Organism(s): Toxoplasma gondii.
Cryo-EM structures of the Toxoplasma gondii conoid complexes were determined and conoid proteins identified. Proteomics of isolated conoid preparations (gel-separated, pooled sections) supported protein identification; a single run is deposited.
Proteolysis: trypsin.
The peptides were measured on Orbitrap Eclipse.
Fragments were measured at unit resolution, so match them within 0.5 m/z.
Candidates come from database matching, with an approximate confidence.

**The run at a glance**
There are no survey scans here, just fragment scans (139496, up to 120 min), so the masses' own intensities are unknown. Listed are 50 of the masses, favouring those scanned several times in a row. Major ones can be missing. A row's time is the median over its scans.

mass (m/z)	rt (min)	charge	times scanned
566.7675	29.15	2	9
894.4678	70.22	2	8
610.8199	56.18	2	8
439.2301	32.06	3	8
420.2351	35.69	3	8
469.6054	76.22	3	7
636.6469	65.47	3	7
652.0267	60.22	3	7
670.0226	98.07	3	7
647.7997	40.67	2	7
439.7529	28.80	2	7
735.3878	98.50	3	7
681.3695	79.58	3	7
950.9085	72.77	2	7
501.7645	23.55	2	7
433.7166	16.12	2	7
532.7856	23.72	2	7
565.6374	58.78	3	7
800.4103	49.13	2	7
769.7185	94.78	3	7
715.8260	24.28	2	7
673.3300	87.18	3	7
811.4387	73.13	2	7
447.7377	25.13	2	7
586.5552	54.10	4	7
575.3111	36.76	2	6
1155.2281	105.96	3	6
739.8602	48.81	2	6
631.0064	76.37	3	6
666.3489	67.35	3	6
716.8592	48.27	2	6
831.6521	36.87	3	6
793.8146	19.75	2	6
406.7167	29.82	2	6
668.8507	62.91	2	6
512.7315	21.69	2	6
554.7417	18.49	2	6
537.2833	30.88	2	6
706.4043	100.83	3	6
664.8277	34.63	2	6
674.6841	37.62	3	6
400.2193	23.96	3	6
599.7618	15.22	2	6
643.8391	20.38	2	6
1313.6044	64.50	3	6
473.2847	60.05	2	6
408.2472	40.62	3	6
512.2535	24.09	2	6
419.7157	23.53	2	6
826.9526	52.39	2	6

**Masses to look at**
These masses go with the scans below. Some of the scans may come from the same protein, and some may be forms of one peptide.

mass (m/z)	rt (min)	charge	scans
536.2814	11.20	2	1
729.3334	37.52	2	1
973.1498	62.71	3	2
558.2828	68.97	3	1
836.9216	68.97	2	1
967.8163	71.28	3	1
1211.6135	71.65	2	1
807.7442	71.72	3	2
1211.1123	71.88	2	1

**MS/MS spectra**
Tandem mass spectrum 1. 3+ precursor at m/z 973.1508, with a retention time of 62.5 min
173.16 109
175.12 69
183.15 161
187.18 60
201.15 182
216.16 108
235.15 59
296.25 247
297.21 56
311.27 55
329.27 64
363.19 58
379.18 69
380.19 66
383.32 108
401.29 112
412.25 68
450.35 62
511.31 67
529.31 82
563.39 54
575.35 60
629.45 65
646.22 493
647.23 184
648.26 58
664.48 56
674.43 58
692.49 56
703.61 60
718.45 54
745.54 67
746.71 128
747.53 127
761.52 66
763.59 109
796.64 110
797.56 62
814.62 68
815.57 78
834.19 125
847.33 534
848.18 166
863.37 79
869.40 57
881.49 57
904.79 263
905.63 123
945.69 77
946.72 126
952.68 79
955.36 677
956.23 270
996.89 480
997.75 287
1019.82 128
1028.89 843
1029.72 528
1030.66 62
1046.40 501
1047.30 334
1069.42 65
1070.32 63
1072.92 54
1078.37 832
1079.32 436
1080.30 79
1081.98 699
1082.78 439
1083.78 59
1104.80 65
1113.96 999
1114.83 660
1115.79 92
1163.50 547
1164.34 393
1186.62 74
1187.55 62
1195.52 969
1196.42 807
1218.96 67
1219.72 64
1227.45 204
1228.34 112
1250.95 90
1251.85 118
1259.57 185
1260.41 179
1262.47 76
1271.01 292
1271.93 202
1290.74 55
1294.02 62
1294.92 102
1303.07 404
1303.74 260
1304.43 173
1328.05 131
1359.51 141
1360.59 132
Identified fragments:
| m/z | ion |
|---|---|
| 175.12 | y1 +R |
| 761.52 | y6 |
| 746.71 | y13^2+ |
| 796.64 | y14^2+ +V |
| 847.33 | y15^2+ +T |
| 904.79 | y16^2+ +D |
| 955.36 | y17^2+ +T |
| 1028.89 | y18^2+ +M[Oxidation] |
| 1078.37 | y19^2+ +V |
| 1113.96 | y20^2+ +A |
| 1195.52 | y21^2+ +Y |
| 1259.57 | y22^2+ +Q |
| 1303.07 | y23^2+ +S |
| 1359.51 | y24^2+ +L |
| 201.15 | b2 +VT |
| 401.29 | b4 +LS |
| 529.31 | b5 +Q |
| 692.49 | b6 +Y |
| 763.59 | b7 +A |
| 814.62 | b15^2+ |
| 183.15 | b2-H2O |
| 296.25 | b3-H2O |
| 383.32 | b4-H2O |
| 511.31 | b5-H2O |
| 674.43 | b6-H2O |
| 173.16 | a2 |
| 646.22 | y11^2+ or y5-H2O |
Ranked matches:
1) VTLSQYAVM[Oxidation]TDTVSDQSGTRPVQVYR [0.99]
Source protein: Transmembrane protein (TGME49_241000, A0A125YQU7)

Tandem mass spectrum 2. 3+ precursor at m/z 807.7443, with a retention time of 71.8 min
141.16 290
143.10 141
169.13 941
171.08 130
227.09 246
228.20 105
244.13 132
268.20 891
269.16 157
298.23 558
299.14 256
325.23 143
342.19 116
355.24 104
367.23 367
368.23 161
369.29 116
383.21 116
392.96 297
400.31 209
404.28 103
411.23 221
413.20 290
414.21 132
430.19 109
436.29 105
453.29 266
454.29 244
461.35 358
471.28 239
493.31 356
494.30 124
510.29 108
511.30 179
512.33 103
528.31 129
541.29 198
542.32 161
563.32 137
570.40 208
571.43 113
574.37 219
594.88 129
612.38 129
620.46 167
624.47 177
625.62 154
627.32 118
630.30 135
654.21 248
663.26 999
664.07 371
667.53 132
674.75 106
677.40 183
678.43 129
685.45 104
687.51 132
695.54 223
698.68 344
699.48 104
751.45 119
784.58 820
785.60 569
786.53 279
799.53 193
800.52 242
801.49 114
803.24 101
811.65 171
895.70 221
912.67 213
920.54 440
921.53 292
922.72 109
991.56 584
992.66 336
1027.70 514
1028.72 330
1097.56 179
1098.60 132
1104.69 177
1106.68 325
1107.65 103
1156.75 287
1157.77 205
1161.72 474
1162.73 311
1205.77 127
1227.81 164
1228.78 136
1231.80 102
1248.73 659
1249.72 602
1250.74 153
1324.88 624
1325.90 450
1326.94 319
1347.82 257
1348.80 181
Identified fragments:
| m/z | ion |
|---|---|
| 404.28 | y4 |
| 461.35 | y5 +G |
| 574.37 | y6 +L |
| 687.51 | y7 +L |
| 784.58 | y8 +P |
| 392.96 | y8^2+ |
| 912.67 | y9 +Q |
| 1027.70 | y10 +D |
| 1156.75 | y11 +E |
| 1227.81 | y12 +A |
| 1324.88 | y13 +P |
| 663.26 | y13^2+ |
| 698.68 | y14^2+ +A |
| 811.65 | y16^2+ +PE |
| 171.08 | b2 +AV |
| 400.31 | b4 +QT |
| 471.28 | b5 +A |
| 570.40 | b6 +V |
| 685.45 | b7 +D |
| 800.52 | b8 +D |
| 1097.56 | b11 +PEA |
| 453.29 | b5-H2O |
| 143.10 | a2 |
| 801.49 | b8 iso1 |
| 1028.72 | y10 iso1 |
| 1098.60 | b11 iso1 |
| 1157.77 | y11 iso1 |
| 1228.78 | y12 iso1 |
| 1325.90 | y13 iso1 |
Ranked matches:
1) AVQTAVDDPEAPAEDQPLLGGSLK [0.99]
Source protein: Transmembrane protein (TGME49_241000, A0A125YQU7)

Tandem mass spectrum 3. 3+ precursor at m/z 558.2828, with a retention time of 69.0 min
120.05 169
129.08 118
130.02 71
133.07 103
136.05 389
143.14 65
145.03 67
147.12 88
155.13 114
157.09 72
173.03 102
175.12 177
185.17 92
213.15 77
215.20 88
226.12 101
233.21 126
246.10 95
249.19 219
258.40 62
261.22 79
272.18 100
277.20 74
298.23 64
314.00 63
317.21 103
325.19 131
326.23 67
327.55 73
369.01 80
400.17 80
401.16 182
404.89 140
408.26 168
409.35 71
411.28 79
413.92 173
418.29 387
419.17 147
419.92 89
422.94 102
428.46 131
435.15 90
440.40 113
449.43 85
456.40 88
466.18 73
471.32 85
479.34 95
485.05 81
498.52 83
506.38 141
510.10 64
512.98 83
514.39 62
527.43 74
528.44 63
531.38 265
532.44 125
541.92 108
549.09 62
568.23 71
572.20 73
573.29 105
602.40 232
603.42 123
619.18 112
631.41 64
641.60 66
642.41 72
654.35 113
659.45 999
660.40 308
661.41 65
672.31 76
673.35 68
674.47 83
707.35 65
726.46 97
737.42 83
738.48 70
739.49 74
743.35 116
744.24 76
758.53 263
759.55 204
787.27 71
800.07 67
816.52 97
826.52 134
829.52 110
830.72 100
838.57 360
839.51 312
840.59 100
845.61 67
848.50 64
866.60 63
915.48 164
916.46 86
Identified fragments:
| m/z | ion |
|---|---|
| 175.12 | y1 +R |
| 246.10 | y2 +A |
| 317.21 | y3 +A |
| 418.29 | y4 +T |
| 531.38 | y5 +L |
| 602.40 | y6 +A |
| 659.45 | y7 +G |
| 758.53 | y8 +V |
| 829.52 | y9 +A |
| 573.29 | b5 |
| 672.31 | b6 +V |
| 743.35 | b7 +A |
| 422.94 | b8^2+ +T |
| 915.48 | b9 +A |
| 514.39 | y5-NH3 |
| 642.41 | y7-NH3 |
| 401.16 | b3-H2O |
| 654.35 | b6-H2O |
| 449.43 | b9-H2O^2+ |
| 532.44 | y5 iso1 |
| 603.42 | y6 iso1 |
| 660.40 | y7 iso1 |
| 916.46 | b9 iso1 |
Ranked matches:
1) EEC[Carbamidomethyl]PGVATAVGALTAAR [0.99]
Source protein: DDRGK domain protein (TGME49_250330, S8EVW4)

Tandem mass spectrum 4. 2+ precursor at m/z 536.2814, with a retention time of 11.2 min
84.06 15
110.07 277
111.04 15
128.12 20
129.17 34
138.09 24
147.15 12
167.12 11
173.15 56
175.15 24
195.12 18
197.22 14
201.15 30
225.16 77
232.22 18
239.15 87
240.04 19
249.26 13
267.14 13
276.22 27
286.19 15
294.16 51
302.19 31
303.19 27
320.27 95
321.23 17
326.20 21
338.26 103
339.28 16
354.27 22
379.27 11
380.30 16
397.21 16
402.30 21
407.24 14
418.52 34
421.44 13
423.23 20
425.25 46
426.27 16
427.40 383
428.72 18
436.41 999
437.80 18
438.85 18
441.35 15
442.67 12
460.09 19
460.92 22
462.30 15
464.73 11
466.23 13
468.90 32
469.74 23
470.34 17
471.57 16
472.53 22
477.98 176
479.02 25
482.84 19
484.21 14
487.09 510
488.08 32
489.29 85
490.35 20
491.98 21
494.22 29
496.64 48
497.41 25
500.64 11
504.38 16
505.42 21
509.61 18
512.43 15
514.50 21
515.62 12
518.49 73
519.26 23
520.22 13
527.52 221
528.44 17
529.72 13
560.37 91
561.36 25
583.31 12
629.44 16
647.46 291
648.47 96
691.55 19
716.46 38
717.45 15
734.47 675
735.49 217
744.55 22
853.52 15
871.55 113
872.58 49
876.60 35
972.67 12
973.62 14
Identified fragments:
| m/z | ion |
|---|---|
| 175.15 | y1 +R |
| 402.30 | y4 +VAG |
| 489.29 | y5 +S |
| 560.37 | y6 +A |
| 647.46 | y7 +S |
| 734.47 | y8 +S |
| 871.55 | y9 +H |
| 436.41 | y9^2+ |
| 487.09 | y10^2+ +T |
| 201.15 | b2 +VT |
| 338.26 | b3 +H |
| 425.25 | b4 +S |
| 716.46 | y8-H2O |
| 427.40 | y9-H2O^2+ |
| 477.98 | y10-H2O^2+ |
| 320.27 | b3-H2O |
| 494.22 | b5-H2O |
| 173.15 | a2 |
| 527.52 | precursor-H2O^2+ |
| 110.07 | immonium H |
| 426.27 | b4 iso1 |
| 490.35 | y5 iso1 |
| 561.36 | y6 iso1 |
| 648.47 | y7 iso1 |
| 735.49 | y8 iso1 |
| 872.58 | y9 iso1 |
Ranked matches:
1) VTHSSASVAGR [0.99]
Source protein: Transmembrane protein (TGME49_241000, A0A125YQU7)

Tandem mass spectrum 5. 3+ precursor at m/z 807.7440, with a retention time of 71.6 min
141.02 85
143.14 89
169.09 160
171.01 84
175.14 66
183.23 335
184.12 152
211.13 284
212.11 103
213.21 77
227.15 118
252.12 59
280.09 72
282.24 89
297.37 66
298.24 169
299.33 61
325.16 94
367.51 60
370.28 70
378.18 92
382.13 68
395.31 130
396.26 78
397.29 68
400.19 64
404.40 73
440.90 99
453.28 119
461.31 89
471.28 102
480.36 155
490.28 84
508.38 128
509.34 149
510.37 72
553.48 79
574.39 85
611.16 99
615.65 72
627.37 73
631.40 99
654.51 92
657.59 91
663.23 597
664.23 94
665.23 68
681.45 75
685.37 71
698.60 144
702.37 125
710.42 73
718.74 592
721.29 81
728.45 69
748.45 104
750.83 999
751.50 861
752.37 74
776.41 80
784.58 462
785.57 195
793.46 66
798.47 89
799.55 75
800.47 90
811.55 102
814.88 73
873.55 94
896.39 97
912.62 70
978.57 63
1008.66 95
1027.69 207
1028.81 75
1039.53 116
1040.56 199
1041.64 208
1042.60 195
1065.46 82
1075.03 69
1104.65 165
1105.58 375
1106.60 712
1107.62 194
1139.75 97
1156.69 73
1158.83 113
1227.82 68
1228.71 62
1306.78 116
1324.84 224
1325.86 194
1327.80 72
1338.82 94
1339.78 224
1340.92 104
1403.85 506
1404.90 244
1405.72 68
The same precursor as scan 2 and at about the same time. The peaks in common include scan 2's y9, y10, y11, y12, y13, y13^2+, y14^2+ and y16^2+.
Identified fragments:
| m/z | ion |
|---|---|
| 404.40 | y4 |
| 461.31 | y5 +G |
| 574.39 | y6 +L |
| 784.58 | y8 +PL |
| 912.62 | y9 +Q |
| 1027.69 | y10 +D |
| 1156.69 | y11 +E |
| 1227.82 | y12 +A |
| 1324.84 | y13 +P |
| 663.23 | y13^2+ |
| 698.60 | y14^2+ +A |
| 811.55 | y16^2+ +PE |
| 171.01 | b2 +AV |
| 400.19 | b4 +QT |
| 471.28 | b5 +A |
| 685.37 | b7 +VD |
| 800.47 | b8 +D |
| 1139.75 | y11-NH3 |
| 282.24 | b3-NH3 |
| 453.28 | b5-H2O |
| 553.48 | b6-NH3 |
| 143.14 | a2 |
| 785.57 | y8 iso1 |
| 1028.81 | y10 iso1 |
| 1228.71 | y12 iso1 |
| 1325.86 | y13 iso1 |
Ranked matches:
1) AVQTAVDDPEAPAEDQPLLGGSLK [0.99]
Source protein: Transmembrane protein (TGME49_241000, A0A125YQU7)

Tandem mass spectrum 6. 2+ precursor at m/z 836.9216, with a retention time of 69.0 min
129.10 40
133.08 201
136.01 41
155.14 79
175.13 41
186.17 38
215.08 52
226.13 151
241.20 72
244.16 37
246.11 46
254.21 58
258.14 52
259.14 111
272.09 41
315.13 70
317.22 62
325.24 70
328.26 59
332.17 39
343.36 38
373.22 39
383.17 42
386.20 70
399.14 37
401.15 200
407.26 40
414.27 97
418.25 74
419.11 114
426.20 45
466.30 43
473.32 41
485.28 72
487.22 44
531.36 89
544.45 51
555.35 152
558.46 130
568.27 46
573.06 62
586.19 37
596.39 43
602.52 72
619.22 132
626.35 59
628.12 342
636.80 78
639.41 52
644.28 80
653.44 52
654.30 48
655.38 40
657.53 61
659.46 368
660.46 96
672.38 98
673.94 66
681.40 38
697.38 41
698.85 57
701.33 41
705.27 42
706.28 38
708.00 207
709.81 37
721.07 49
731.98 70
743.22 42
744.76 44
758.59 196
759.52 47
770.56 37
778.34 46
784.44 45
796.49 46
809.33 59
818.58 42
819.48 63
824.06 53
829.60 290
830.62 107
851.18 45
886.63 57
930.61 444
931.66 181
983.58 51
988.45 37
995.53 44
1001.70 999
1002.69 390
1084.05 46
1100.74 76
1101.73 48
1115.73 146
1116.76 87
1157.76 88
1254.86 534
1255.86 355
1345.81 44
Same neutral mass as scan 3, in a different charge state and at about the same time. The peaks in common include that scan's y1, y3, y4, y5, y6, y7, y8 and y9.
Identified fragments:
| m/z | ion |
|---|---|
| 175.13 | y1 +R |
| 317.22 | y3 +AA |
| 418.25 | y4 +T |
| 531.36 | y5 +L |
| 602.52 | y6 +A |
| 659.46 | y7 +G |
| 758.59 | y8 +V |
| 829.60 | y9 +A |
| 930.61 | y10 +T |
| 1001.70 | y11 +A |
| 1100.74 | y12 +V |
| 1157.76 | y13 +G |
| 1254.86 | y14 +P |
| 628.12 | y14^2+ |
| 708.00 | y15^2+ +C[Carbamidomethyl] |
| 259.14 | b2 +EE |
| 419.11 | b3 +C[Carbamidomethyl] |
| 672.38 | b6 +PGV |
| 983.58 | y11-H2O |
| 241.20 | b2-H2O |
| 401.15 | b3-H2O |
| 555.35 | b5-H2O |
| 644.28 | a6 |
| 660.46 | y7 iso1 |
| 759.52 | y8 iso1 |
| 830.62 | y9 iso1 |
| 931.66 | y10 iso1 |
| 1002.69 | y11 iso1 |
| 1101.73 | y12 iso1 |
| 1255.86 | y14 iso1 |
Ranked matches:
1) EEC[Carbamidomethyl]PGVATAVGALTAAR [0.99]
Source protein: DDRGK domain protein (TGME49_250330, S8EVW4)

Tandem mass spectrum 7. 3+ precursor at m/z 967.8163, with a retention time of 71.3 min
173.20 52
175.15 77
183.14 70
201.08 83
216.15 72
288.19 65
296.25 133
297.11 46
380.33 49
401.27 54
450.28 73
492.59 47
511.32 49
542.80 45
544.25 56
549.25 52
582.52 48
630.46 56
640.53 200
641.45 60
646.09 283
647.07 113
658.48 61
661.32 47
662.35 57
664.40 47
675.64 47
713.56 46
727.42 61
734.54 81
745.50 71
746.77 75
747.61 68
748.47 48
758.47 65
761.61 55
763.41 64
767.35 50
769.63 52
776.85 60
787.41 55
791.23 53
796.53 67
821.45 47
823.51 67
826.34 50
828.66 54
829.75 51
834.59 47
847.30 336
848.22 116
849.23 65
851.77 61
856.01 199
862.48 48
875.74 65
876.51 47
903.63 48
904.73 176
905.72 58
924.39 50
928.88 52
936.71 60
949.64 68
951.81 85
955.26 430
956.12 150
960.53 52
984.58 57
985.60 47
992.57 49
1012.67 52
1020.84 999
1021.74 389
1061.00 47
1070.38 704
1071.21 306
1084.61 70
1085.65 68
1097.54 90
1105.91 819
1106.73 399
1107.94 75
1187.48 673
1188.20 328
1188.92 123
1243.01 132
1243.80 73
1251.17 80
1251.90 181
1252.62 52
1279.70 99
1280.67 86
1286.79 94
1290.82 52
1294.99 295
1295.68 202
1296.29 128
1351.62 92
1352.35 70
Against scan 1, this peptide measures about 16.00 Da lighter. Recurring here: scan 1's b2, b4, b7, y1, y14^2+, y15^2+, y16^2+ and y17^2+. Shifted by that mass, divided by the ion's charge: that scan's y18^2+ to 1020.84, y19^2+ to 1070.38, y20^2+ to 1105.91, y21^2+ to 1187.48, y22^2+ to 1251.17.
Identified fragments:
| m/z | ion |
|---|---|
| 175.15 | y1 +R |
| 664.40 | y5 |
| 1290.82 | y11 |
| 646.09 | y11^2+ |
| 796.53 | y14^2+ +VSD |
| 847.30 | y15^2+ +T |
| 904.73 | y16^2+ +D |
| 955.26 | y17^2+ +T |
| 1020.84 | y18^2+ +M |
| 1070.38 | y19^2+ +V |
| 1105.91 | y20^2+ +A |
| 1187.48 | y21^2+ +Y |
| 1251.17 | y22^2+ +Q |
| 1294.99 | y23^2+ +S |
| 1351.62 | y24^2+ +L |
| 201.08 | b2 +VT |
| 401.27 | b4 +LS |
| 763.41 | b7 +QYA |
| 862.48 | b8 +V |
| 183.14 | b2-H2O |
| 296.25 | b3-H2O |
| 511.32 | b5-H2O |
| 173.20 | a2 |
Ranked matches:
1) VTLSQYAVMTDTVSDQSGTRPVQVYR [0.99]
Source protein: Transmembrane protein (TGME49_241000, A0A125YQU7)

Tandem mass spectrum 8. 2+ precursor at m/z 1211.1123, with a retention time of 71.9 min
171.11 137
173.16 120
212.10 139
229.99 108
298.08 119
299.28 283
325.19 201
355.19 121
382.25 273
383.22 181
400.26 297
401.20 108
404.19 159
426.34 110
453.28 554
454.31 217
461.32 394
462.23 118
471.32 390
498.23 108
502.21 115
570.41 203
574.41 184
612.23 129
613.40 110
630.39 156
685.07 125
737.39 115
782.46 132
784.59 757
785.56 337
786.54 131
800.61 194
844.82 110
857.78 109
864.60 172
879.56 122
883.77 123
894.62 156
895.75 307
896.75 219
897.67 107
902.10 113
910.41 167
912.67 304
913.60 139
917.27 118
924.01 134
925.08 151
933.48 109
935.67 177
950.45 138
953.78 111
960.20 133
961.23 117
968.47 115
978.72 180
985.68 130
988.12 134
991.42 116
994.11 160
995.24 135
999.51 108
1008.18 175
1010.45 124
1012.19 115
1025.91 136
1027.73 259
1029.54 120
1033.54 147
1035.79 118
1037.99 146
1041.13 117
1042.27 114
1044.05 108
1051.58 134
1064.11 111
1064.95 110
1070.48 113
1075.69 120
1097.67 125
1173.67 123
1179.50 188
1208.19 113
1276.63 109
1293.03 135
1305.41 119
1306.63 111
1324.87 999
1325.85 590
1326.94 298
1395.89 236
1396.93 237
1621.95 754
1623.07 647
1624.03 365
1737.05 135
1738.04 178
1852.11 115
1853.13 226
Same neutral mass as scan 5, in a different charge state and at about the same time. Recurring here: scan 5's b5, b8, y5, y6, y8, y9, y10 and y13.
Identified fragments:
| m/z | ion |
|---|---|
| 461.32 | y5 |
| 574.41 | y6 +L |
| 784.59 | y8 +PL |
| 912.67 | y9 +Q |
| 1027.73 | y10 +D |
| 1324.87 | y13 +PAE |
| 1395.89 | y14 +A |
| 1621.95 | y16 +PE |
| 1737.05 | y17 +D |
| 1852.11 | y18 +D |
| 171.11 | b2 +AV |
| 299.28 | b3 +Q |
| 400.26 | b4 +T |
| 471.32 | b5 +A |
| 570.41 | b6 +V |
| 800.61 | b8 +DD |
| 1097.67 | b11 +PEA |
| 894.62 | y9-H2O |
| 382.25 | b4-H2O |
| 453.28 | b5-H2O |
| 782.46 | b8-H2O |
| 879.56 | b9-H2O |
| 401.20 | b4 iso1 |
| 462.23 | y5 iso1 |
| 785.56 | y8 iso1 |
| 913.60 | y9 iso1 |
| 1325.85 | y13 iso1 |
| 1396.93 | y14 iso1 |
| 1623.07 | y16 iso1 |
| 1738.04 | y17 iso1 |
Ranked matches:
1) AVQTAVDDPEAPAEDQPLLGGSLK [0.99]
Source protein: Transmembrane protein (TGME49_241000, A0A125YQU7)

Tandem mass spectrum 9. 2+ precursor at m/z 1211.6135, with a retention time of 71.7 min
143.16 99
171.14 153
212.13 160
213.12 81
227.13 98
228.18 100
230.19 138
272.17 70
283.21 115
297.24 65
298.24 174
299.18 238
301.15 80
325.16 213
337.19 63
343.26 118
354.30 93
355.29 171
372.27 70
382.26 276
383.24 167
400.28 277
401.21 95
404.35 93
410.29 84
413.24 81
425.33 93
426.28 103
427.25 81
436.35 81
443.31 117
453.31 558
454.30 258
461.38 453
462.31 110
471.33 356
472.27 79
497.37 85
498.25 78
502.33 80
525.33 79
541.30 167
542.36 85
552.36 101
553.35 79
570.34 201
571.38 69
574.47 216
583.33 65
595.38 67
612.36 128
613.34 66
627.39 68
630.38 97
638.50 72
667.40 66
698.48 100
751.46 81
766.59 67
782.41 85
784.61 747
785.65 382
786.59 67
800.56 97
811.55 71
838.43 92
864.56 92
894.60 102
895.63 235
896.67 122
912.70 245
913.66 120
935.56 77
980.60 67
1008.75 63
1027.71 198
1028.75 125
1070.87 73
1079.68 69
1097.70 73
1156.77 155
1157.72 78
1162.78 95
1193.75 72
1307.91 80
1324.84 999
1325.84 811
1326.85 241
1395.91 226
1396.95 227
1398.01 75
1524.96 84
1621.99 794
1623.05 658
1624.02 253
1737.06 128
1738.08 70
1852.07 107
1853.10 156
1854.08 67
Identified fragments:
| m/z | ion |
|---|---|
| 404.35 | y4 |
| 461.38 | y5 +G |
| 574.47 | y6 +L |
| 784.61 | y8 +PL |
| 912.70 | y9 +Q |
| 1027.71 | y10 +D |
| 1156.77 | y11 +E |
| 1324.84 | y13 +PA |
| 1395.91 | y14 +A |
| 698.48 | y14^2+ |
| 1524.96 | y15 +E |
| 1621.99 | y16 +P |
| 811.55 | y16^2+ |
| 1737.06 | y17 +D |
| 1852.07 | y18 +D |
| 171.14 | b2 +AV |
| 299.18 | b3 +Q |
| 400.28 | b4 +T |
| 471.33 | b5 +A |
| 570.34 | b6 +V |
| 800.56 | b8 +DD |
| 1097.70 | b11 +PEA |
| 766.59 | y8-H2O |
| 894.60 | y9-H2O |
| 895.63 | y9-NH3 |
| 1307.91 | y13-NH3 |
| 382.26 | b4-H2O |
| 453.31 | b5-H2O |
| 552.36 | b6-H2O |
| 667.40 | b7-H2O |
| 782.41 | b8-H2O |
| 1079.68 | b11-H2O |
| 143.16 | a2 |
| 372.27 | a4 |
| 443.31 | a5 or y5-H2O |
| 401.21 | b4 iso1 |
| 462.31 | y5 iso1 |
| 472.27 | b5 iso1 |
| 571.38 | b6 iso1 |
| 785.65 | y8 iso1 |
| 896.67 | y9-NH3 iso1 |
| 913.66 | y9 iso1 |
| 1028.75 | y10 iso1 |
| 1157.72 | y11 iso1 |
| 1325.84 | y13 iso1 |
| 1396.95 | y14 iso1 |
| 1623.05 | y16 iso1 |
| 1738.08 | y17 iso1 |
Ranked matches:
1) AVQTAVDDPEAPAEDQPLLGGSLK with an M+1 precursor [0.99]
Source protein: Transmembrane protein (TGME49_241000, A0A125YQU7)

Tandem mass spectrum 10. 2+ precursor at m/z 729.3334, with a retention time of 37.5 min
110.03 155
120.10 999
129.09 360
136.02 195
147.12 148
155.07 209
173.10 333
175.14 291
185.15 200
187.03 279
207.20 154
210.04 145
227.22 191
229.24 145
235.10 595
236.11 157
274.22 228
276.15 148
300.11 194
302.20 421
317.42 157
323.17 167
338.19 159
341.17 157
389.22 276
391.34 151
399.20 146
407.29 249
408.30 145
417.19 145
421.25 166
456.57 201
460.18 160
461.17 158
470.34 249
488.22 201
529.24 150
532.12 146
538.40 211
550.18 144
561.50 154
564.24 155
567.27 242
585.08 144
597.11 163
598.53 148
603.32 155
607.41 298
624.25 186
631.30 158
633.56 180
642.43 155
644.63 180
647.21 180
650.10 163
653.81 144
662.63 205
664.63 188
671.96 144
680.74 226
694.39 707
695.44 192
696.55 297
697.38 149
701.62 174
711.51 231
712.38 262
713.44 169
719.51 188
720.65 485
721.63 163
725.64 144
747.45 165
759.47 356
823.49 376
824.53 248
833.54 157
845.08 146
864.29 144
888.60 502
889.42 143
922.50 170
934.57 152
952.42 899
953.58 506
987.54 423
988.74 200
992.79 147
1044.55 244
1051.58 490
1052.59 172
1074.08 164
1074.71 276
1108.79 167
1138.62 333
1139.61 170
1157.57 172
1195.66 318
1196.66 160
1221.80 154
Identified fragments:
| m/z | ion |
|---|---|
| 175.14 | y1 +R |
| 274.22 | y2 +V |
| 421.25 | y3 +M[Oxidation] |
| 607.41 | y5 +GE |
| 694.39 | y6 +S |
| 823.49 | y7 +E |
| 952.42 | y8 +E |
| 1051.58 | y9 +V |
| 1138.62 | y10 +S |
| 173.10 | b2 +AT |
| 407.29 | b4 +FS |
| 155.07 | b2-H2O |
| 302.20 | b3-H2O |
| 389.22 | b4-H2O |
| 833.54 | b8-H2O |
| 720.65 | precursor-H2O^2+ |
| 120.10 | immonium F |
| 695.44 | y6 iso1 |
| 824.53 | y7 iso1 |
| 953.58 | y8 iso1 |
| 1052.59 | y9 iso1 |
| 1139.61 | y10 iso1 |
Ranked matches:
1) ATFSVEESGEM[Oxidation]VR [0.99]
Source protein: DDRGK domain protein (TGME49_250330, S8EVW4)

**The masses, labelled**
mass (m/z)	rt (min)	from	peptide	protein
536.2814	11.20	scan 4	VTHSSASVAGR	Transmembrane protein (A0A125YQU7)
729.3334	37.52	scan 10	ATFSVEESGEM[Oxidation]VR	DDRGK domain protein (S8EVW4)
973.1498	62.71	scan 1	VTLSQYAVM[Oxidation]TDTVSDQSGTRPVQVYR	Transmembrane protein (A0A125YQU7)
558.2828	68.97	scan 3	EEC[Carbamidomethyl]PGVATAVGALTAAR	DDRGK domain protein (S8EVW4)
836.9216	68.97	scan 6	EEC[Carbamidomethyl]PGVATAVGALTAAR	DDRGK domain protein (S8EVW4)
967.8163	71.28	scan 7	VTLSQYAVMTDTVSDQSGTRPVQVYR	Transmembrane protein (A0A125YQU7)
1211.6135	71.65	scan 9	AVQTAVDDPEAPAEDQPLLGGSLK with an M+1 precursor	Transmembrane protein (A0A125YQU7)
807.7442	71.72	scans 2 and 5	AVQTAVDDPEAPAEDQPLLGGSLK	Transmembrane protein (A0A125YQU7)
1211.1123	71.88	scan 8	AVQTAVDDPEAPAEDQPLLGGSLK	Transmembrane protein (A0A125YQU7)

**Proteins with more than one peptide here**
- Scans 1, 2, 4, 5, 7, 8 and 9: 3 peptides of Transmembrane protein (TGME49_241000, A0A125YQU7). These scans cover residues 2-25, 121-131 and 137-162 of its 233 residues.
- Scans 3, 6 and 10: 2 peptides of DDRGK domain protein (TGME49_250330, S8EVW4). These scans cover residues 176-192 and 274-286 of its 413 residues.